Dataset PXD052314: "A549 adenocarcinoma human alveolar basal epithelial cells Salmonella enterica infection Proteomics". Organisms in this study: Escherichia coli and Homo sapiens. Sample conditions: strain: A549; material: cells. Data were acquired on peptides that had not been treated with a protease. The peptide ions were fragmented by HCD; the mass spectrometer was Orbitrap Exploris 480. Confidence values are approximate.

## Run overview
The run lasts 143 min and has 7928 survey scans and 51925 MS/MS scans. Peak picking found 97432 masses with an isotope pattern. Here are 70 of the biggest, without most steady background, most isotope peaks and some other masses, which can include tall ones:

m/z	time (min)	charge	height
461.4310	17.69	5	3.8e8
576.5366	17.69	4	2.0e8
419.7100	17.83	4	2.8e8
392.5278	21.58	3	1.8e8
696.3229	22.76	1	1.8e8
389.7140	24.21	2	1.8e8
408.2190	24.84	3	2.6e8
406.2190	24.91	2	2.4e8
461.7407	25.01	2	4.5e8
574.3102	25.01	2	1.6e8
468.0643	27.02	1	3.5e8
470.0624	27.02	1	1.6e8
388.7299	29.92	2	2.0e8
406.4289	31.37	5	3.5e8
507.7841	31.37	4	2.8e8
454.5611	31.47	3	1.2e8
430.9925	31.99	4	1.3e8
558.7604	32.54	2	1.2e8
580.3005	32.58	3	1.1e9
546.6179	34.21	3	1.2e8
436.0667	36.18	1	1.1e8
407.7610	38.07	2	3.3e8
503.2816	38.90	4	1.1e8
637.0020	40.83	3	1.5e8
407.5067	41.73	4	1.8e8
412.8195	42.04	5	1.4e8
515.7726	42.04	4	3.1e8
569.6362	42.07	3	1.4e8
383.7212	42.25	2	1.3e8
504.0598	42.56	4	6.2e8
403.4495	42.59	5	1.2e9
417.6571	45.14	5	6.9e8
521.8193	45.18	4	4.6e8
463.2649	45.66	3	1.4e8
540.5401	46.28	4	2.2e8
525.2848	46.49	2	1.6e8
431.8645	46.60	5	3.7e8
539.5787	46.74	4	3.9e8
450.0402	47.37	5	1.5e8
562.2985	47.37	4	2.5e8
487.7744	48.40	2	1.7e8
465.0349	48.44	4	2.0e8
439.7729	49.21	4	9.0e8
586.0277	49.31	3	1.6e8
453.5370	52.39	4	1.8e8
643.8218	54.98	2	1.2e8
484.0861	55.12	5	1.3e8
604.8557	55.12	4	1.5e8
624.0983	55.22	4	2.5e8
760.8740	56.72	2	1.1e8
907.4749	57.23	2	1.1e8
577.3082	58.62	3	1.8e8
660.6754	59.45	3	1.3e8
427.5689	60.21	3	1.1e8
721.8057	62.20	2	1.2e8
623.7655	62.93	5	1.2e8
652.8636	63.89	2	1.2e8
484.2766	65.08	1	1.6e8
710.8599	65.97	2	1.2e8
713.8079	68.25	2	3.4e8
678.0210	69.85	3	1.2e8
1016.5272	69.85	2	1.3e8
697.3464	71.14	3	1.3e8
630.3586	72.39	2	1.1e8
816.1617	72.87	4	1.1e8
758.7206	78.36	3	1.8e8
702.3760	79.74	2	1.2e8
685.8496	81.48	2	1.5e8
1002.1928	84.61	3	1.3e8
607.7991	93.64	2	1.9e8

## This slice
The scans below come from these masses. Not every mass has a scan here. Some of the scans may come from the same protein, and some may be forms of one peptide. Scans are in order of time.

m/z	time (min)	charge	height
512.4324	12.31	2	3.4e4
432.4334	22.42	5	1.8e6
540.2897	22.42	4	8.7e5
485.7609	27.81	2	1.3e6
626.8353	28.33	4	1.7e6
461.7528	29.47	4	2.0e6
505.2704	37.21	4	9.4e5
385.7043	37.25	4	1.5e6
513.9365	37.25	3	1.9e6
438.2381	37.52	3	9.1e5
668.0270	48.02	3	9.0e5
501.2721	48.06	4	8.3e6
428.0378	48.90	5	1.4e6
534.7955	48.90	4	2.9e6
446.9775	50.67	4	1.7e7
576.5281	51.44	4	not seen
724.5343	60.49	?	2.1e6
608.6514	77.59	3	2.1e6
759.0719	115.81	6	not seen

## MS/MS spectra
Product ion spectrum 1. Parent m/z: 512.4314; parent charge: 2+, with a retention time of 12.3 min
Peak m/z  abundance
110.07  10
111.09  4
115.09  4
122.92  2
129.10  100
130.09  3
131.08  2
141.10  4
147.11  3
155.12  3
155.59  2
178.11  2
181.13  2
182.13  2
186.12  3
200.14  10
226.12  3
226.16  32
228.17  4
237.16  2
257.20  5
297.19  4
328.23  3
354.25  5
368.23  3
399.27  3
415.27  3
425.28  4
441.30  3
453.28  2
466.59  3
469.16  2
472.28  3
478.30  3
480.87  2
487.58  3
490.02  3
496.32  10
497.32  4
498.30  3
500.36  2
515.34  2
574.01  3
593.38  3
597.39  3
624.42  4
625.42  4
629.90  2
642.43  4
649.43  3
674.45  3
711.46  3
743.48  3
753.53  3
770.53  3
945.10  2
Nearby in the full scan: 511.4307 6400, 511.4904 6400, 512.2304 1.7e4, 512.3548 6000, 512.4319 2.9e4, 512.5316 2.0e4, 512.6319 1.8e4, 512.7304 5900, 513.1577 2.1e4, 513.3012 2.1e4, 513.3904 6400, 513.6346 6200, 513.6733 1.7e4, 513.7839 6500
Suggested sequence: none found

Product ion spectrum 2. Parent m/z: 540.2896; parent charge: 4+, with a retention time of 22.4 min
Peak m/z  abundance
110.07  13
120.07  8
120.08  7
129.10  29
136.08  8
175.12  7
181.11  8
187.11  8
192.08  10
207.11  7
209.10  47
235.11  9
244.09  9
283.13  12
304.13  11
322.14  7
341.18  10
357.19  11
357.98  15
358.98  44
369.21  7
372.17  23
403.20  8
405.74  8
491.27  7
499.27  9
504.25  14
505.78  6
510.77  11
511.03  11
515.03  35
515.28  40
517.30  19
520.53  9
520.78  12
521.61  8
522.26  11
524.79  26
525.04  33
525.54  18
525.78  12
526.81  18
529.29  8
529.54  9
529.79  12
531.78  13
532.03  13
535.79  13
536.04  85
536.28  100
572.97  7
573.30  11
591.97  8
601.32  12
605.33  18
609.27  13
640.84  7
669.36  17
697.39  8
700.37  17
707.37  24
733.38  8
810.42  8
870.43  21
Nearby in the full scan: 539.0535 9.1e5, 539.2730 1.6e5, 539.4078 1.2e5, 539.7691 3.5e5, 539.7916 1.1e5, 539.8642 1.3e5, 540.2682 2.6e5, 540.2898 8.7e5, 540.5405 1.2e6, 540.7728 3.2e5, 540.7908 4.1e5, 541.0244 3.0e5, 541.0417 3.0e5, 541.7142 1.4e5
Suggested sequence: RAEHDRIARQWTKRYAT
Assignment confidence: good
Fragment assignments:
mz,ion
120.07,y1
605.33,y9²⁺
640.84,y10²⁺
697.39,y11²⁺
517.30,y12³⁺
601.32,y14³⁺
357.19,b3
609.27,b5
369.21,b9³⁺
535.79,precursor-H2O⁴⁺
536.04,precursor-NH3⁴⁺
110.07,imm. H
136.08,imm. Y
536.28,precursor-NH3⁴⁺ 13C

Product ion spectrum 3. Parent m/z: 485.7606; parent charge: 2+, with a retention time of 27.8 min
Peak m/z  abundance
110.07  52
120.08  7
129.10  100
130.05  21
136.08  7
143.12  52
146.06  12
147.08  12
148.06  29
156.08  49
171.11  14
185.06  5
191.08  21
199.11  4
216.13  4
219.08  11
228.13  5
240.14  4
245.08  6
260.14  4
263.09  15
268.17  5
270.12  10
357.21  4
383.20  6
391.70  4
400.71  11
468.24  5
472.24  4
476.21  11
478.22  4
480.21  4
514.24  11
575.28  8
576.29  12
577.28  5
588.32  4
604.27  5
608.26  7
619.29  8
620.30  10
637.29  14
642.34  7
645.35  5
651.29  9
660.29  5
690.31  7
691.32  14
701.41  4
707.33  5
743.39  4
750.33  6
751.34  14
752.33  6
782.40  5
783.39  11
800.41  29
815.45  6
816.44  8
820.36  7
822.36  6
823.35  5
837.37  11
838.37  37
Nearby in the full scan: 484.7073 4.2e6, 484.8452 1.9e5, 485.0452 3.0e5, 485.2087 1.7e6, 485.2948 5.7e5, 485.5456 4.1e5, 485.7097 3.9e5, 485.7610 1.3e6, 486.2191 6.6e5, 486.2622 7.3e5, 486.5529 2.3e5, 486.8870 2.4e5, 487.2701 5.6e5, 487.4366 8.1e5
Suggested sequence: GIGTKMLNH
Assignment confidence: firm
Fragment assignments:
mz,ion
156.08,y1
270.12,y2
383.20,y3
514.24,y4
642.34,y5
743.39,y6
800.41,y7
400.71,y7²⁺
171.11,b2
228.13,b3
588.32,b6
701.41,b7
815.45,b8
782.40,y7-H2O
783.39,y7-NH3
391.70,y7-H2O²⁺
143.12,a2
110.07,imm. H
Likely interfering peptide: MSMKEVDE (2+), giving y1 148.06, b2 219.08, y2 263.09, b4 478.22, y5 619.29, y6 750.33, y7 837.37

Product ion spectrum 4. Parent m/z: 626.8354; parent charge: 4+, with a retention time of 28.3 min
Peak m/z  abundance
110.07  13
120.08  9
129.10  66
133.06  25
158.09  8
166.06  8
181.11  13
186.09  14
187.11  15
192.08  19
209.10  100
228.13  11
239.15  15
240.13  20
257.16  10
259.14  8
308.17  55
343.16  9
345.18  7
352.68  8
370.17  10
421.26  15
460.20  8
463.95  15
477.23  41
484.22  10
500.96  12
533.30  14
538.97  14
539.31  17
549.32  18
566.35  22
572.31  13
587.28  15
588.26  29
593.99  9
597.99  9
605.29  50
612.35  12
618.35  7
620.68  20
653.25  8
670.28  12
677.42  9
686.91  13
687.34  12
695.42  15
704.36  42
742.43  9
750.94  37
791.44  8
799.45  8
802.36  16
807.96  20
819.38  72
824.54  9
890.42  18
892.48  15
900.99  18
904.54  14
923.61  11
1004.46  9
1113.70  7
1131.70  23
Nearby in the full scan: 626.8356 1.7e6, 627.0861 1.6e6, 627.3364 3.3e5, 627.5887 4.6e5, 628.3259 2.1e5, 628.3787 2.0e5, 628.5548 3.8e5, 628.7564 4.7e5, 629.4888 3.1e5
Suggested sequence: AHVLQKNLKVPSGQNADVQKTDN
Assignment confidence: firm
Fragment assignments:
mz,ion
133.06,y1
477.23,y4
605.29,y5
704.36,y6
352.68,y6²⁺
819.38,y7
890.42,y8
1004.46,y9
209.10,b2
308.17,b3
421.26,b4
549.32,b5
904.54,b8
1131.70,b10
566.35,b10²⁺
686.91,b13²⁺
750.94,b14²⁺
500.96,b14³⁺
807.96,b15²⁺
538.97,b15³⁺
900.99,b17²⁺
460.20,y4-NH3
587.28,y5-H2O
588.26,y5-NH3
802.36,y7-NH3
1113.70,b10-H2O
742.43,b14-NH3²⁺
799.45,b15-NH3²⁺
892.48,b17-NH3²⁺
181.11,a2
158.09,internal-GQ-CO
186.09,internal-GQ
228.13,internal-NL
257.16,internal-QK
343.16,internal-DVQ
345.18,internal-KTD
370.17,internal-PSGQ
484.22,internal-PSGQN
110.07,imm. H
539.31,b15³⁺ 13C

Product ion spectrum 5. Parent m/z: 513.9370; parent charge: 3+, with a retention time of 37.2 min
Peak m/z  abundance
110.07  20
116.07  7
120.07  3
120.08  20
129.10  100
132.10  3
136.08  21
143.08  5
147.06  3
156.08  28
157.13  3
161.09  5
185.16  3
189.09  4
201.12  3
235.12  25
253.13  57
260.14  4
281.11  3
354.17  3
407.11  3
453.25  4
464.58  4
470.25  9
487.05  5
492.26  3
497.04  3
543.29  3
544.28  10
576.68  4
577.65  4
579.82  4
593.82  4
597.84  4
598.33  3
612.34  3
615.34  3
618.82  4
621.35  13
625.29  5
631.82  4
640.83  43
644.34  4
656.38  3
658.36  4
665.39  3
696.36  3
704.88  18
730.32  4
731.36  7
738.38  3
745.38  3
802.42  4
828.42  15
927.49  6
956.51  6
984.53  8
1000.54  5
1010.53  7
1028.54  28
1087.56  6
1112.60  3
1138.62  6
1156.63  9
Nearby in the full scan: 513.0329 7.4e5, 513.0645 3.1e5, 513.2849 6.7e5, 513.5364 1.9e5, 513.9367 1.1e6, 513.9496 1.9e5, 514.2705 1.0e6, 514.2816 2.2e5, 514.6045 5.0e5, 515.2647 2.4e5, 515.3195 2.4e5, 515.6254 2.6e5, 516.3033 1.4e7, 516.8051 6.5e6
Suggested sequence: MKGSRIELGDVTPH
Assignment confidence: firm
Fragment assignments:
mz,ion
156.08,y1
253.13,y2
354.17,y3
453.25,y4
625.29,y6
738.38,y7
640.83,y12²⁺
704.88,y13²⁺
470.25,y13³⁺
260.14,b2
802.42,b7
1087.56,b10
544.28,b10²⁺
593.82,b11²⁺
644.34,b12²⁺
235.12,y2-H2O
631.82,y12-H2O²⁺
696.36,y13-NH3²⁺
110.07,imm. H

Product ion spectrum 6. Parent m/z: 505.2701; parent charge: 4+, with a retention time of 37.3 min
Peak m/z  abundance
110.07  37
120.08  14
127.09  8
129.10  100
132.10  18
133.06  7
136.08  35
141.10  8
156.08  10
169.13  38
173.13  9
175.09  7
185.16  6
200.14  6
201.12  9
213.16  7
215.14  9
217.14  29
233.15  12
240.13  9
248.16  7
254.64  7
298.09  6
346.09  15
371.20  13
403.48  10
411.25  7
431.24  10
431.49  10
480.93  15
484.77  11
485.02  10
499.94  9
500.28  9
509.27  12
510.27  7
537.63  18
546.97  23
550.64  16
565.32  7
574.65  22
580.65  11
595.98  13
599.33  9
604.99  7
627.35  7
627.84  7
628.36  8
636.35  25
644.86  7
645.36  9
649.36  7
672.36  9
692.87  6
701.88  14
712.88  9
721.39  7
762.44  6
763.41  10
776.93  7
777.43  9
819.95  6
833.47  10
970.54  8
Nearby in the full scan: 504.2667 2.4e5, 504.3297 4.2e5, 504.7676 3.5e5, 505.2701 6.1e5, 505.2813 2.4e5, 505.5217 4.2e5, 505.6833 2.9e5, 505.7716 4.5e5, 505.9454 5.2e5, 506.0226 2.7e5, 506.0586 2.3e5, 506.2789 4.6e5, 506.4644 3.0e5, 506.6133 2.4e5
Suggested sequence: RVDHSQNQKRLYIM[Oxidation]TL
Assignment confidence: good
Fragment assignments:
mz,ion
132.10,y1
233.15,y2
371.20,b3
254.64,b4²⁺
763.41,b12²⁺
509.27,b12³⁺
819.95,b13²⁺
546.97,b13³⁺
595.98,b14³⁺
215.14,y2-H2O
120.08,b2-NH3²⁺
110.07,imm. H
136.08,imm. Y

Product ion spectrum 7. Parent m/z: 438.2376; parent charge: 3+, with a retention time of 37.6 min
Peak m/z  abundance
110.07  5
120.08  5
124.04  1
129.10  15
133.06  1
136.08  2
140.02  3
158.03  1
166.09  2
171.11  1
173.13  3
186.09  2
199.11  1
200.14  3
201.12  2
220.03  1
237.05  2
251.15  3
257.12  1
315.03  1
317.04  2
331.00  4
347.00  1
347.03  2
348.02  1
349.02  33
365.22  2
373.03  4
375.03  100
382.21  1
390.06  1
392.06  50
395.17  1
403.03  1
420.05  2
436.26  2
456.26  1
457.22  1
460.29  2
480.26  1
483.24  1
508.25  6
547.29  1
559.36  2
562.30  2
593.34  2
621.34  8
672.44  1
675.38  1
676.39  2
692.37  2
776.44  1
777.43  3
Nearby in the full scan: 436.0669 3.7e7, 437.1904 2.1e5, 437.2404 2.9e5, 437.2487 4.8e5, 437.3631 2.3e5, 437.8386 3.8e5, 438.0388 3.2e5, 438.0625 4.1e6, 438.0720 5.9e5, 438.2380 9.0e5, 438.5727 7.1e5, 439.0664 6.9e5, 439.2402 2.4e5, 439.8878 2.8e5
Suggested sequence: LHGEALAGQAKAF
Assignment confidence: good
Fragment assignments:
mz,ion
166.09,y1
365.22,y3
436.26,y4
251.15,b2
508.25,b5
621.34,b6
692.37,b7
480.26,a5
593.34,a6
110.07,imm. H
120.08,imm. F

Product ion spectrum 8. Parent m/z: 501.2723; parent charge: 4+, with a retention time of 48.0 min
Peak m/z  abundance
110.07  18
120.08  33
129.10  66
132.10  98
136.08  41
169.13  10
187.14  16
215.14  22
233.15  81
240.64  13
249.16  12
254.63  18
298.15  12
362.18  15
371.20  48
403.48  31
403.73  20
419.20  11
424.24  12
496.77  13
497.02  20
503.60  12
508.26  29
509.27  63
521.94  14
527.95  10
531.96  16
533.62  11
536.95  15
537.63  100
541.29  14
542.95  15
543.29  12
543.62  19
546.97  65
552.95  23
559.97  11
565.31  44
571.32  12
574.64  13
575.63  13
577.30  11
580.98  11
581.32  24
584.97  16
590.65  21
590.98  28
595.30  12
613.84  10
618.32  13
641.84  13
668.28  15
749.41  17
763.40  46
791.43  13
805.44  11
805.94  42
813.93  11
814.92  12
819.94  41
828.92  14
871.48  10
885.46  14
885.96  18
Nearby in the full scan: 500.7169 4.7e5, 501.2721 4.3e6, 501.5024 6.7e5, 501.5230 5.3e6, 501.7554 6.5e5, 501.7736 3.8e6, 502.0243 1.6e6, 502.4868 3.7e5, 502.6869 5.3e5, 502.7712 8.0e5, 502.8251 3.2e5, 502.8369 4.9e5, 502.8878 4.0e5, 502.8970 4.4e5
Against scan 6, this peptide measures about 15.99 Da lighter. The peaks in common include scan 6's b3, b4²⁺, b12²⁺, b12³⁺, b13²⁺, b13³⁺, y1 and y2. Shifted by that mass, divided by the ion's charge: scan 6's b14³⁺ to 590.65.
Suggested sequence: RVDHSQNQKRLYIMTL
Assignment confidence: firm
Fragment assignments:
mz,ion
132.10,y1
233.15,y2
371.20,b3
508.26,b4
254.63,b4²⁺
298.15,b5²⁺
362.18,b6²⁺
419.20,b7²⁺
763.40,b12²⁺
509.27,b12³⁺
819.94,b13²⁺
546.97,b13³⁺
885.46,b14²⁺
590.65,b14³⁺
215.14,y2-H2O
120.08,b2-NH3²⁺
496.77,precursor-H2O⁴⁺
110.07,imm. H
136.08,imm. Y
497.02,precursor-H2O⁴⁺ 13C
590.98,b14³⁺ 13C
885.96,b14²⁺ 13C

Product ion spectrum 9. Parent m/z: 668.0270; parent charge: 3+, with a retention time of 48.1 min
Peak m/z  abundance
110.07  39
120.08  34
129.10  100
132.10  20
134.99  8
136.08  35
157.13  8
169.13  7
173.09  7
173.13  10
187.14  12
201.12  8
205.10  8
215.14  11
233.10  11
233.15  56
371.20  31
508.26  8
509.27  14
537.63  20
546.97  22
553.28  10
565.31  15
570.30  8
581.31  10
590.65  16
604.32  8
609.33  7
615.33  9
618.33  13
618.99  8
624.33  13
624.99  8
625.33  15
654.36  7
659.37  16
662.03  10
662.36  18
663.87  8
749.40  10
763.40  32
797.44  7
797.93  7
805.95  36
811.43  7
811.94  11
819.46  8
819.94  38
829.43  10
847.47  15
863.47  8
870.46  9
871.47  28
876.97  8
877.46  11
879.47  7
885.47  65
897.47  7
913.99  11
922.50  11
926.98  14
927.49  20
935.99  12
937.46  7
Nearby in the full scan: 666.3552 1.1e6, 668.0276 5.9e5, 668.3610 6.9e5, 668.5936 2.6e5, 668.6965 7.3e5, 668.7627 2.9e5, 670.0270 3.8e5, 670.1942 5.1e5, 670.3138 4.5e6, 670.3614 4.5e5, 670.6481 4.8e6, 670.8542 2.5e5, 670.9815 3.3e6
Same neutral mass as scan 8, in a different charge state and at about the same time. The peaks in common include scan 8's b3, b4, b12²⁺, b13²⁺, b14²⁺, y1 and y2.
Suggested sequence: RVDHSQNQKRLYIMTL
Assignment confidence: good
Fragment assignments:
mz,ion
132.10,y1
233.15,y2
371.20,b3
508.26,b4
625.33,b10²⁺
763.40,b12²⁺
819.94,b13²⁺
885.47,b14²⁺
935.99,b15²⁺
215.14,y2-H2O
120.08,b2-NH3²⁺
811.43,b13-NH3²⁺
926.98,b15-H2O²⁺
662.36,precursor-NH3³⁺
205.10,internal-MT-CO
233.10,internal-MT
110.07,imm. H
136.08,imm. Y
811.94,b13-NH3²⁺ 13C
927.49,b15-H2O²⁺ 13C

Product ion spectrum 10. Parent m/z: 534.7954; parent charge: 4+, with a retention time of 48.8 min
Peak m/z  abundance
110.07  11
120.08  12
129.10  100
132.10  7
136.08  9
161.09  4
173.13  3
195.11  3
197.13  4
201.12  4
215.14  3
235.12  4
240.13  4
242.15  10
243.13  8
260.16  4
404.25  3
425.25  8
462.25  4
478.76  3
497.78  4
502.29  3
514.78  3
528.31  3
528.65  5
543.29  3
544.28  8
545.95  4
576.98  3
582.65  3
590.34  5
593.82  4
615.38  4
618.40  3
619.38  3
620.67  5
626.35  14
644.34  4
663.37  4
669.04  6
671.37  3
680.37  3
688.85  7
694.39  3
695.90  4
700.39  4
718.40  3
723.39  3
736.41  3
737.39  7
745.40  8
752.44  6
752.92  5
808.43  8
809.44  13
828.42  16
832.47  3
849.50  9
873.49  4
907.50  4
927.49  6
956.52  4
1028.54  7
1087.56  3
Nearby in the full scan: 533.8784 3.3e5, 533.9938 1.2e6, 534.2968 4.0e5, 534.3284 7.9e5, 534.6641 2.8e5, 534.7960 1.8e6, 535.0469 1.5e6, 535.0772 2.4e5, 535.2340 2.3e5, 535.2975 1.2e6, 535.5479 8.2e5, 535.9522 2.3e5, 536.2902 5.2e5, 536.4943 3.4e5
Against scan 5, this peptide measures about 596.36 Da heavier. The peaks in common include scan 5's b10, b10²⁺, b11²⁺ and b12²⁺. Moved by the same mass, divided by the ion's charge: that scan's y1 to 752.44 (y6 here), y2 to 849.50 (y7 here), y13³⁺ to 669.04 (y18³⁺ here).
Suggested sequence: MKGSRIELGDVTPHNIKQL
Assignment confidence: firm
Fragment assignments:
mz,ion
132.10,y1
260.16,y2
615.38,y5
752.44,y6
849.50,y7
425.25,y7²⁺
669.04,y18³⁺
1087.56,b10
544.28,b10²⁺
593.82,b11²⁺
644.34,b12²⁺
462.25,b13³⁺
545.95,b15³⁺
626.35,b17³⁺
242.15,y2-H2O
243.13,y2-NH3
832.47,y7-NH3
723.39,y13-H2O²⁺
590.34,internal-PHNIK
718.40,internal-PHNIKQ
110.07,imm. H

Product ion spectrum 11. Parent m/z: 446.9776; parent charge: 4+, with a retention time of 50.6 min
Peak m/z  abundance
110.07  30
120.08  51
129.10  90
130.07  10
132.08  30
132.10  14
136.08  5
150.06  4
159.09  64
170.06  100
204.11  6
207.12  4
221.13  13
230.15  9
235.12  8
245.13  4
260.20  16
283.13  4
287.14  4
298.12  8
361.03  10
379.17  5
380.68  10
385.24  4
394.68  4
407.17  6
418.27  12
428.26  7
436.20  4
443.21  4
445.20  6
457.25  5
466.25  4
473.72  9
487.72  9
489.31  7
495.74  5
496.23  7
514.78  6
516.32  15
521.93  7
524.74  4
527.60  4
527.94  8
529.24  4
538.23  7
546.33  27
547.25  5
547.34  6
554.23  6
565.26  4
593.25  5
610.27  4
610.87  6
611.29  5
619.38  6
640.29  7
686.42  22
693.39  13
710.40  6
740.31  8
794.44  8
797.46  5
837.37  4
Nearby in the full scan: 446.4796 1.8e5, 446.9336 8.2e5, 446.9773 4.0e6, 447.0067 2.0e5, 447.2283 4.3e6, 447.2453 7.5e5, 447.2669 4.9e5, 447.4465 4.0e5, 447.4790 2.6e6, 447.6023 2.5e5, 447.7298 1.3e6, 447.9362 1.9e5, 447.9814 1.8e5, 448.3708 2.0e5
Suggested sequence: KHRLGHAGGNQSDASHL
Assignment confidence: tentative
Fragment assignments:
mz,ion
132.10,y1
379.17,y7²⁺
436.20,y8²⁺
514.78,b10²⁺
611.29,y6-H2O
740.31,y7-NH3
110.07,imm. H

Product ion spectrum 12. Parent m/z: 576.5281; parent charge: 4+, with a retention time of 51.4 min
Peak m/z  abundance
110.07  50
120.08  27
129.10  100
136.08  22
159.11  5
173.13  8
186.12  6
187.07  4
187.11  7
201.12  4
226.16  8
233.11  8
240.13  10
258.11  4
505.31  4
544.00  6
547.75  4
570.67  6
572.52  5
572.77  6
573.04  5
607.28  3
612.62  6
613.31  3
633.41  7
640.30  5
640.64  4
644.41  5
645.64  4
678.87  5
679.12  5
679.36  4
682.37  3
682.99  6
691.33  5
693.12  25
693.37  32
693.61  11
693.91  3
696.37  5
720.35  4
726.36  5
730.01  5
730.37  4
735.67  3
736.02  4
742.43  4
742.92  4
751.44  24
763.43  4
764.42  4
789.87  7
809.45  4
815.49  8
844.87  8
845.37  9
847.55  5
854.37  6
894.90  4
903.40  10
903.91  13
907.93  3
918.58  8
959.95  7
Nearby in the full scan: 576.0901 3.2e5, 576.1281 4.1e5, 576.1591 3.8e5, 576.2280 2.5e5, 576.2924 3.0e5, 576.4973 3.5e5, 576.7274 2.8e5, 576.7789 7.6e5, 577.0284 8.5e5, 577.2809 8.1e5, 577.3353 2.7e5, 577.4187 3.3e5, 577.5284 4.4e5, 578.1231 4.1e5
Suggested sequence: no confident match

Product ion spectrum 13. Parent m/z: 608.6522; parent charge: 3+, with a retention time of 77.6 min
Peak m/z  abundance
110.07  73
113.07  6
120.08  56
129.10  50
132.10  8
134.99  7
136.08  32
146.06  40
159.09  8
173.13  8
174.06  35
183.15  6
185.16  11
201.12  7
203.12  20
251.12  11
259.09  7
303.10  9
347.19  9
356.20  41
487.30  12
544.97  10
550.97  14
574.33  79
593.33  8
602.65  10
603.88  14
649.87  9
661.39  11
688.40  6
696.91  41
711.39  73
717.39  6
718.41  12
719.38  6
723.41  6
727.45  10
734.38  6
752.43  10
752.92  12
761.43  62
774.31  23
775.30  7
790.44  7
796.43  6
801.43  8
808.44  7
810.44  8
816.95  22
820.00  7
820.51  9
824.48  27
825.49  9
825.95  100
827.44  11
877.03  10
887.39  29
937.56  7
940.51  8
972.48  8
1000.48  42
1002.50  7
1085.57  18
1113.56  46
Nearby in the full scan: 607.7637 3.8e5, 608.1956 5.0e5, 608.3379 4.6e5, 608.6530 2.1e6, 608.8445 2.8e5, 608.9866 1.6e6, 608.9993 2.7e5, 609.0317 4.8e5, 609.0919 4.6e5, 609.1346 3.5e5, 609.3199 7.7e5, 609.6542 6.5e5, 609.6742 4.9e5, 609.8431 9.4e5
Suggested sequence: [Acetyl]-MEEADRILIHSLRQA
Assignment confidence: firm
Fragment assignments:
mz,ion
487.30,y4
574.33,y5
711.39,y6
356.20,y6²⁺
824.48,y7
937.56,y8
603.88,y10²⁺
661.39,y11²⁺
696.91,y12²⁺
761.43,y13²⁺
825.95,y14²⁺
550.97,y14³⁺
174.06,b1
303.10,b2
774.31,b6
887.39,b7
1000.48,b8
1113.56,b9
347.19,y6-H2O²⁺
688.40,y12-NH3²⁺
752.43,y13-H2O²⁺
752.92,y13-NH3²⁺
816.95,y14-H2O²⁺
146.06,a1
972.48,a8
1085.57,a9
602.65,precursor-H2O³⁺
173.13,internal-SL-CO
201.12,internal-SL
259.09,internal-EE
110.07,imm. H

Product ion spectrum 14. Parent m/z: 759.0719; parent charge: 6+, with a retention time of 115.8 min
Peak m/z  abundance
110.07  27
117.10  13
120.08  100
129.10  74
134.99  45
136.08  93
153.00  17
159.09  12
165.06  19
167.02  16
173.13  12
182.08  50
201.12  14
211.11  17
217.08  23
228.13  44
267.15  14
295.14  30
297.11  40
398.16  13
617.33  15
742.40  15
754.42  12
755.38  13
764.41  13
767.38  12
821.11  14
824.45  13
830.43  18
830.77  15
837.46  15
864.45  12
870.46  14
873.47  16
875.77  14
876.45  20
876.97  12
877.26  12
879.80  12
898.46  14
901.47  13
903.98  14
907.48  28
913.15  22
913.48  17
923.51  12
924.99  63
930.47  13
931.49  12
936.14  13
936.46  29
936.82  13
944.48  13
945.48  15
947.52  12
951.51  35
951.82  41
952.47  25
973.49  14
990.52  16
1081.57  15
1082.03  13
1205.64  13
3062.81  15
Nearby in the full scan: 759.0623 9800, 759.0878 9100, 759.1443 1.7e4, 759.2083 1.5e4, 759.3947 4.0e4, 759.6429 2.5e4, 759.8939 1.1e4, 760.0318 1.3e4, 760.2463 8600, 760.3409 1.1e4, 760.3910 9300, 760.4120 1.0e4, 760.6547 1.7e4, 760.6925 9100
Suggested sequence: no peptide assigned

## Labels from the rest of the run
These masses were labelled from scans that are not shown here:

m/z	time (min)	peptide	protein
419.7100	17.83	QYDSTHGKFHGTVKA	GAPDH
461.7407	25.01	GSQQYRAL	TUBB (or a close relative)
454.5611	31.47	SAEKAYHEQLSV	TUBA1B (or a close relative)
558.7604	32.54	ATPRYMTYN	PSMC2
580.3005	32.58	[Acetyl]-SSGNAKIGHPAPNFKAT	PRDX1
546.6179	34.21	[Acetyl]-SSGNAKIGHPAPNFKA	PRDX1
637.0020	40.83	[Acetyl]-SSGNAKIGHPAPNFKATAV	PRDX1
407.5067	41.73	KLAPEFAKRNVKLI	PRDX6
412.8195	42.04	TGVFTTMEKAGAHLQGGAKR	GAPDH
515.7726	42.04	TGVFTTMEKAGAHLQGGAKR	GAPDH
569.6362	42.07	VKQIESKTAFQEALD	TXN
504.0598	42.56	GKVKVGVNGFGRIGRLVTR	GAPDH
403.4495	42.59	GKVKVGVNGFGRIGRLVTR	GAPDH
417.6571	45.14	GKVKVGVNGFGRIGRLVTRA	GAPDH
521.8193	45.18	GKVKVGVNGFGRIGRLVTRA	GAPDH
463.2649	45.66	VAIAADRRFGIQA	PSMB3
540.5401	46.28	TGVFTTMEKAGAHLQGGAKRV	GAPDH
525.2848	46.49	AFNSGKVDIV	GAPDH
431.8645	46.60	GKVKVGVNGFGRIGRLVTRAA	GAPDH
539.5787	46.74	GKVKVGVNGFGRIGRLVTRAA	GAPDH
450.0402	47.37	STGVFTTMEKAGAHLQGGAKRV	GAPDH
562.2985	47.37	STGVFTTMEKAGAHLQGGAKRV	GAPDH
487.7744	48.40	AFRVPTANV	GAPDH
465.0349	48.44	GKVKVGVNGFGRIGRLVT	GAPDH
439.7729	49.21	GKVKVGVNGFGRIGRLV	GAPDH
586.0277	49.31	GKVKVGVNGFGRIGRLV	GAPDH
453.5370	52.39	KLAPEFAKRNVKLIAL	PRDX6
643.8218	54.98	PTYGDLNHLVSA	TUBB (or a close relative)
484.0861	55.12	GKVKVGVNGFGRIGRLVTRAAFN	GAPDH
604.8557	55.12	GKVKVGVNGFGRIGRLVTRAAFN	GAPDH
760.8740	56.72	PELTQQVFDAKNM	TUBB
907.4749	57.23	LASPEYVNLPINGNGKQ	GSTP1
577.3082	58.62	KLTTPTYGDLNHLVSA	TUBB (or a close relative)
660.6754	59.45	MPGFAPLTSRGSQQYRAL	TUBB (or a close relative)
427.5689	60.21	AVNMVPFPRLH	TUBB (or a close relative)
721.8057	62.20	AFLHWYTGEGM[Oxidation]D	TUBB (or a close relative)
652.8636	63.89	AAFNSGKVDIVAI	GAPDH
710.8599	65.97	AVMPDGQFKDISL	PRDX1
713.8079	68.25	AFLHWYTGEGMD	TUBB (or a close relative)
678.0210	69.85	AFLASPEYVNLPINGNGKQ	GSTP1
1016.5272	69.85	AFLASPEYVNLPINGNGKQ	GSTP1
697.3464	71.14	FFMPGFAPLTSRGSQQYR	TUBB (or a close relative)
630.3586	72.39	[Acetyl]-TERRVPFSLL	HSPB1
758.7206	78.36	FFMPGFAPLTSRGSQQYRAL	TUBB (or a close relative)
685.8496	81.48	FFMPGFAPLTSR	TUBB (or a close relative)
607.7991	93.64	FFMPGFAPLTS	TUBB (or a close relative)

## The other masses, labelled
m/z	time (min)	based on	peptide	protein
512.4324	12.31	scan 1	unlabelled	-
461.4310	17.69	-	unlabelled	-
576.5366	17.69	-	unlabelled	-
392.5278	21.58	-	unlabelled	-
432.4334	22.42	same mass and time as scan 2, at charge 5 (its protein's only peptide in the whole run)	RAEHDRIARQWTKRYAT	UBE2E3 (rests on one peptide)
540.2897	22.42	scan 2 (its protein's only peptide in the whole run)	RAEHDRIARQWTKRYAT	UBE2E3 (rests on one peptide)
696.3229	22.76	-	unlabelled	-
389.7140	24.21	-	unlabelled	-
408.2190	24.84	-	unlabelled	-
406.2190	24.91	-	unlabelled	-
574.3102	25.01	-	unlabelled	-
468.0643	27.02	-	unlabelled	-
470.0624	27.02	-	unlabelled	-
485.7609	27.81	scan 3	GIGTKMLNH	NAA50
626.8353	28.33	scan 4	AHVLQKNLKVPSGQNADVQKTDN	NAA50
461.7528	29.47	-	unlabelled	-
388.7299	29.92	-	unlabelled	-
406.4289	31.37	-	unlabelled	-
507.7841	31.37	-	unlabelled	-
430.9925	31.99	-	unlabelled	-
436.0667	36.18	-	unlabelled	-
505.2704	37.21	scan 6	RVDHSQNQKRLYIM[Oxidation]TL	NAA50
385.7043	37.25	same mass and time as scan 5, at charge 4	MKGSRIELGDVTPH	NAA50
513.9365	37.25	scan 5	MKGSRIELGDVTPH	NAA50
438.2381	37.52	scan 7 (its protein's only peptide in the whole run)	LHGEALAGQAKAF	MOCS3 (rests on one peptide)
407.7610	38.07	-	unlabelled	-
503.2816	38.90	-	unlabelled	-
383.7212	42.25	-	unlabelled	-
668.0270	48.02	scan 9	RVDHSQNQKRLYIMTL	NAA50
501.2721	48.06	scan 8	RVDHSQNQKRLYIMTL	NAA50
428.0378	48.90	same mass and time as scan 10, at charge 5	MKGSRIELGDVTPHNIKQL	NAA50
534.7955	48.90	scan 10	MKGSRIELGDVTPHNIKQL	NAA50
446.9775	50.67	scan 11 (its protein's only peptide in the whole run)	KHRLGHAGGNQSDASHL (uncertain)	RBM27, if the peptide is right (rests on one peptide)
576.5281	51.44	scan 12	unlabelled	-
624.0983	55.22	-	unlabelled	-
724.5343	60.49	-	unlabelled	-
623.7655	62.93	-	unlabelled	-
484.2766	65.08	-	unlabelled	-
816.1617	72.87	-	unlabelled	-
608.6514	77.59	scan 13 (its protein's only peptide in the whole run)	[Acetyl]-MEEADRILIHSLRQA	CCDC22 (rests on one peptide)
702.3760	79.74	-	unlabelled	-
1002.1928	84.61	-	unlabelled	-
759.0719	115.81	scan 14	unlabelled	-

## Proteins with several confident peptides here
- Scans 3, 4, 5, 6, 8, 9 and 10: 5 peptides of N-alpha-acetyltransferase 50 (NAA50, Q9GZZ1). These scans cover residues 1-19, 62-77, 87-95 and 147-169 of its 169 residues.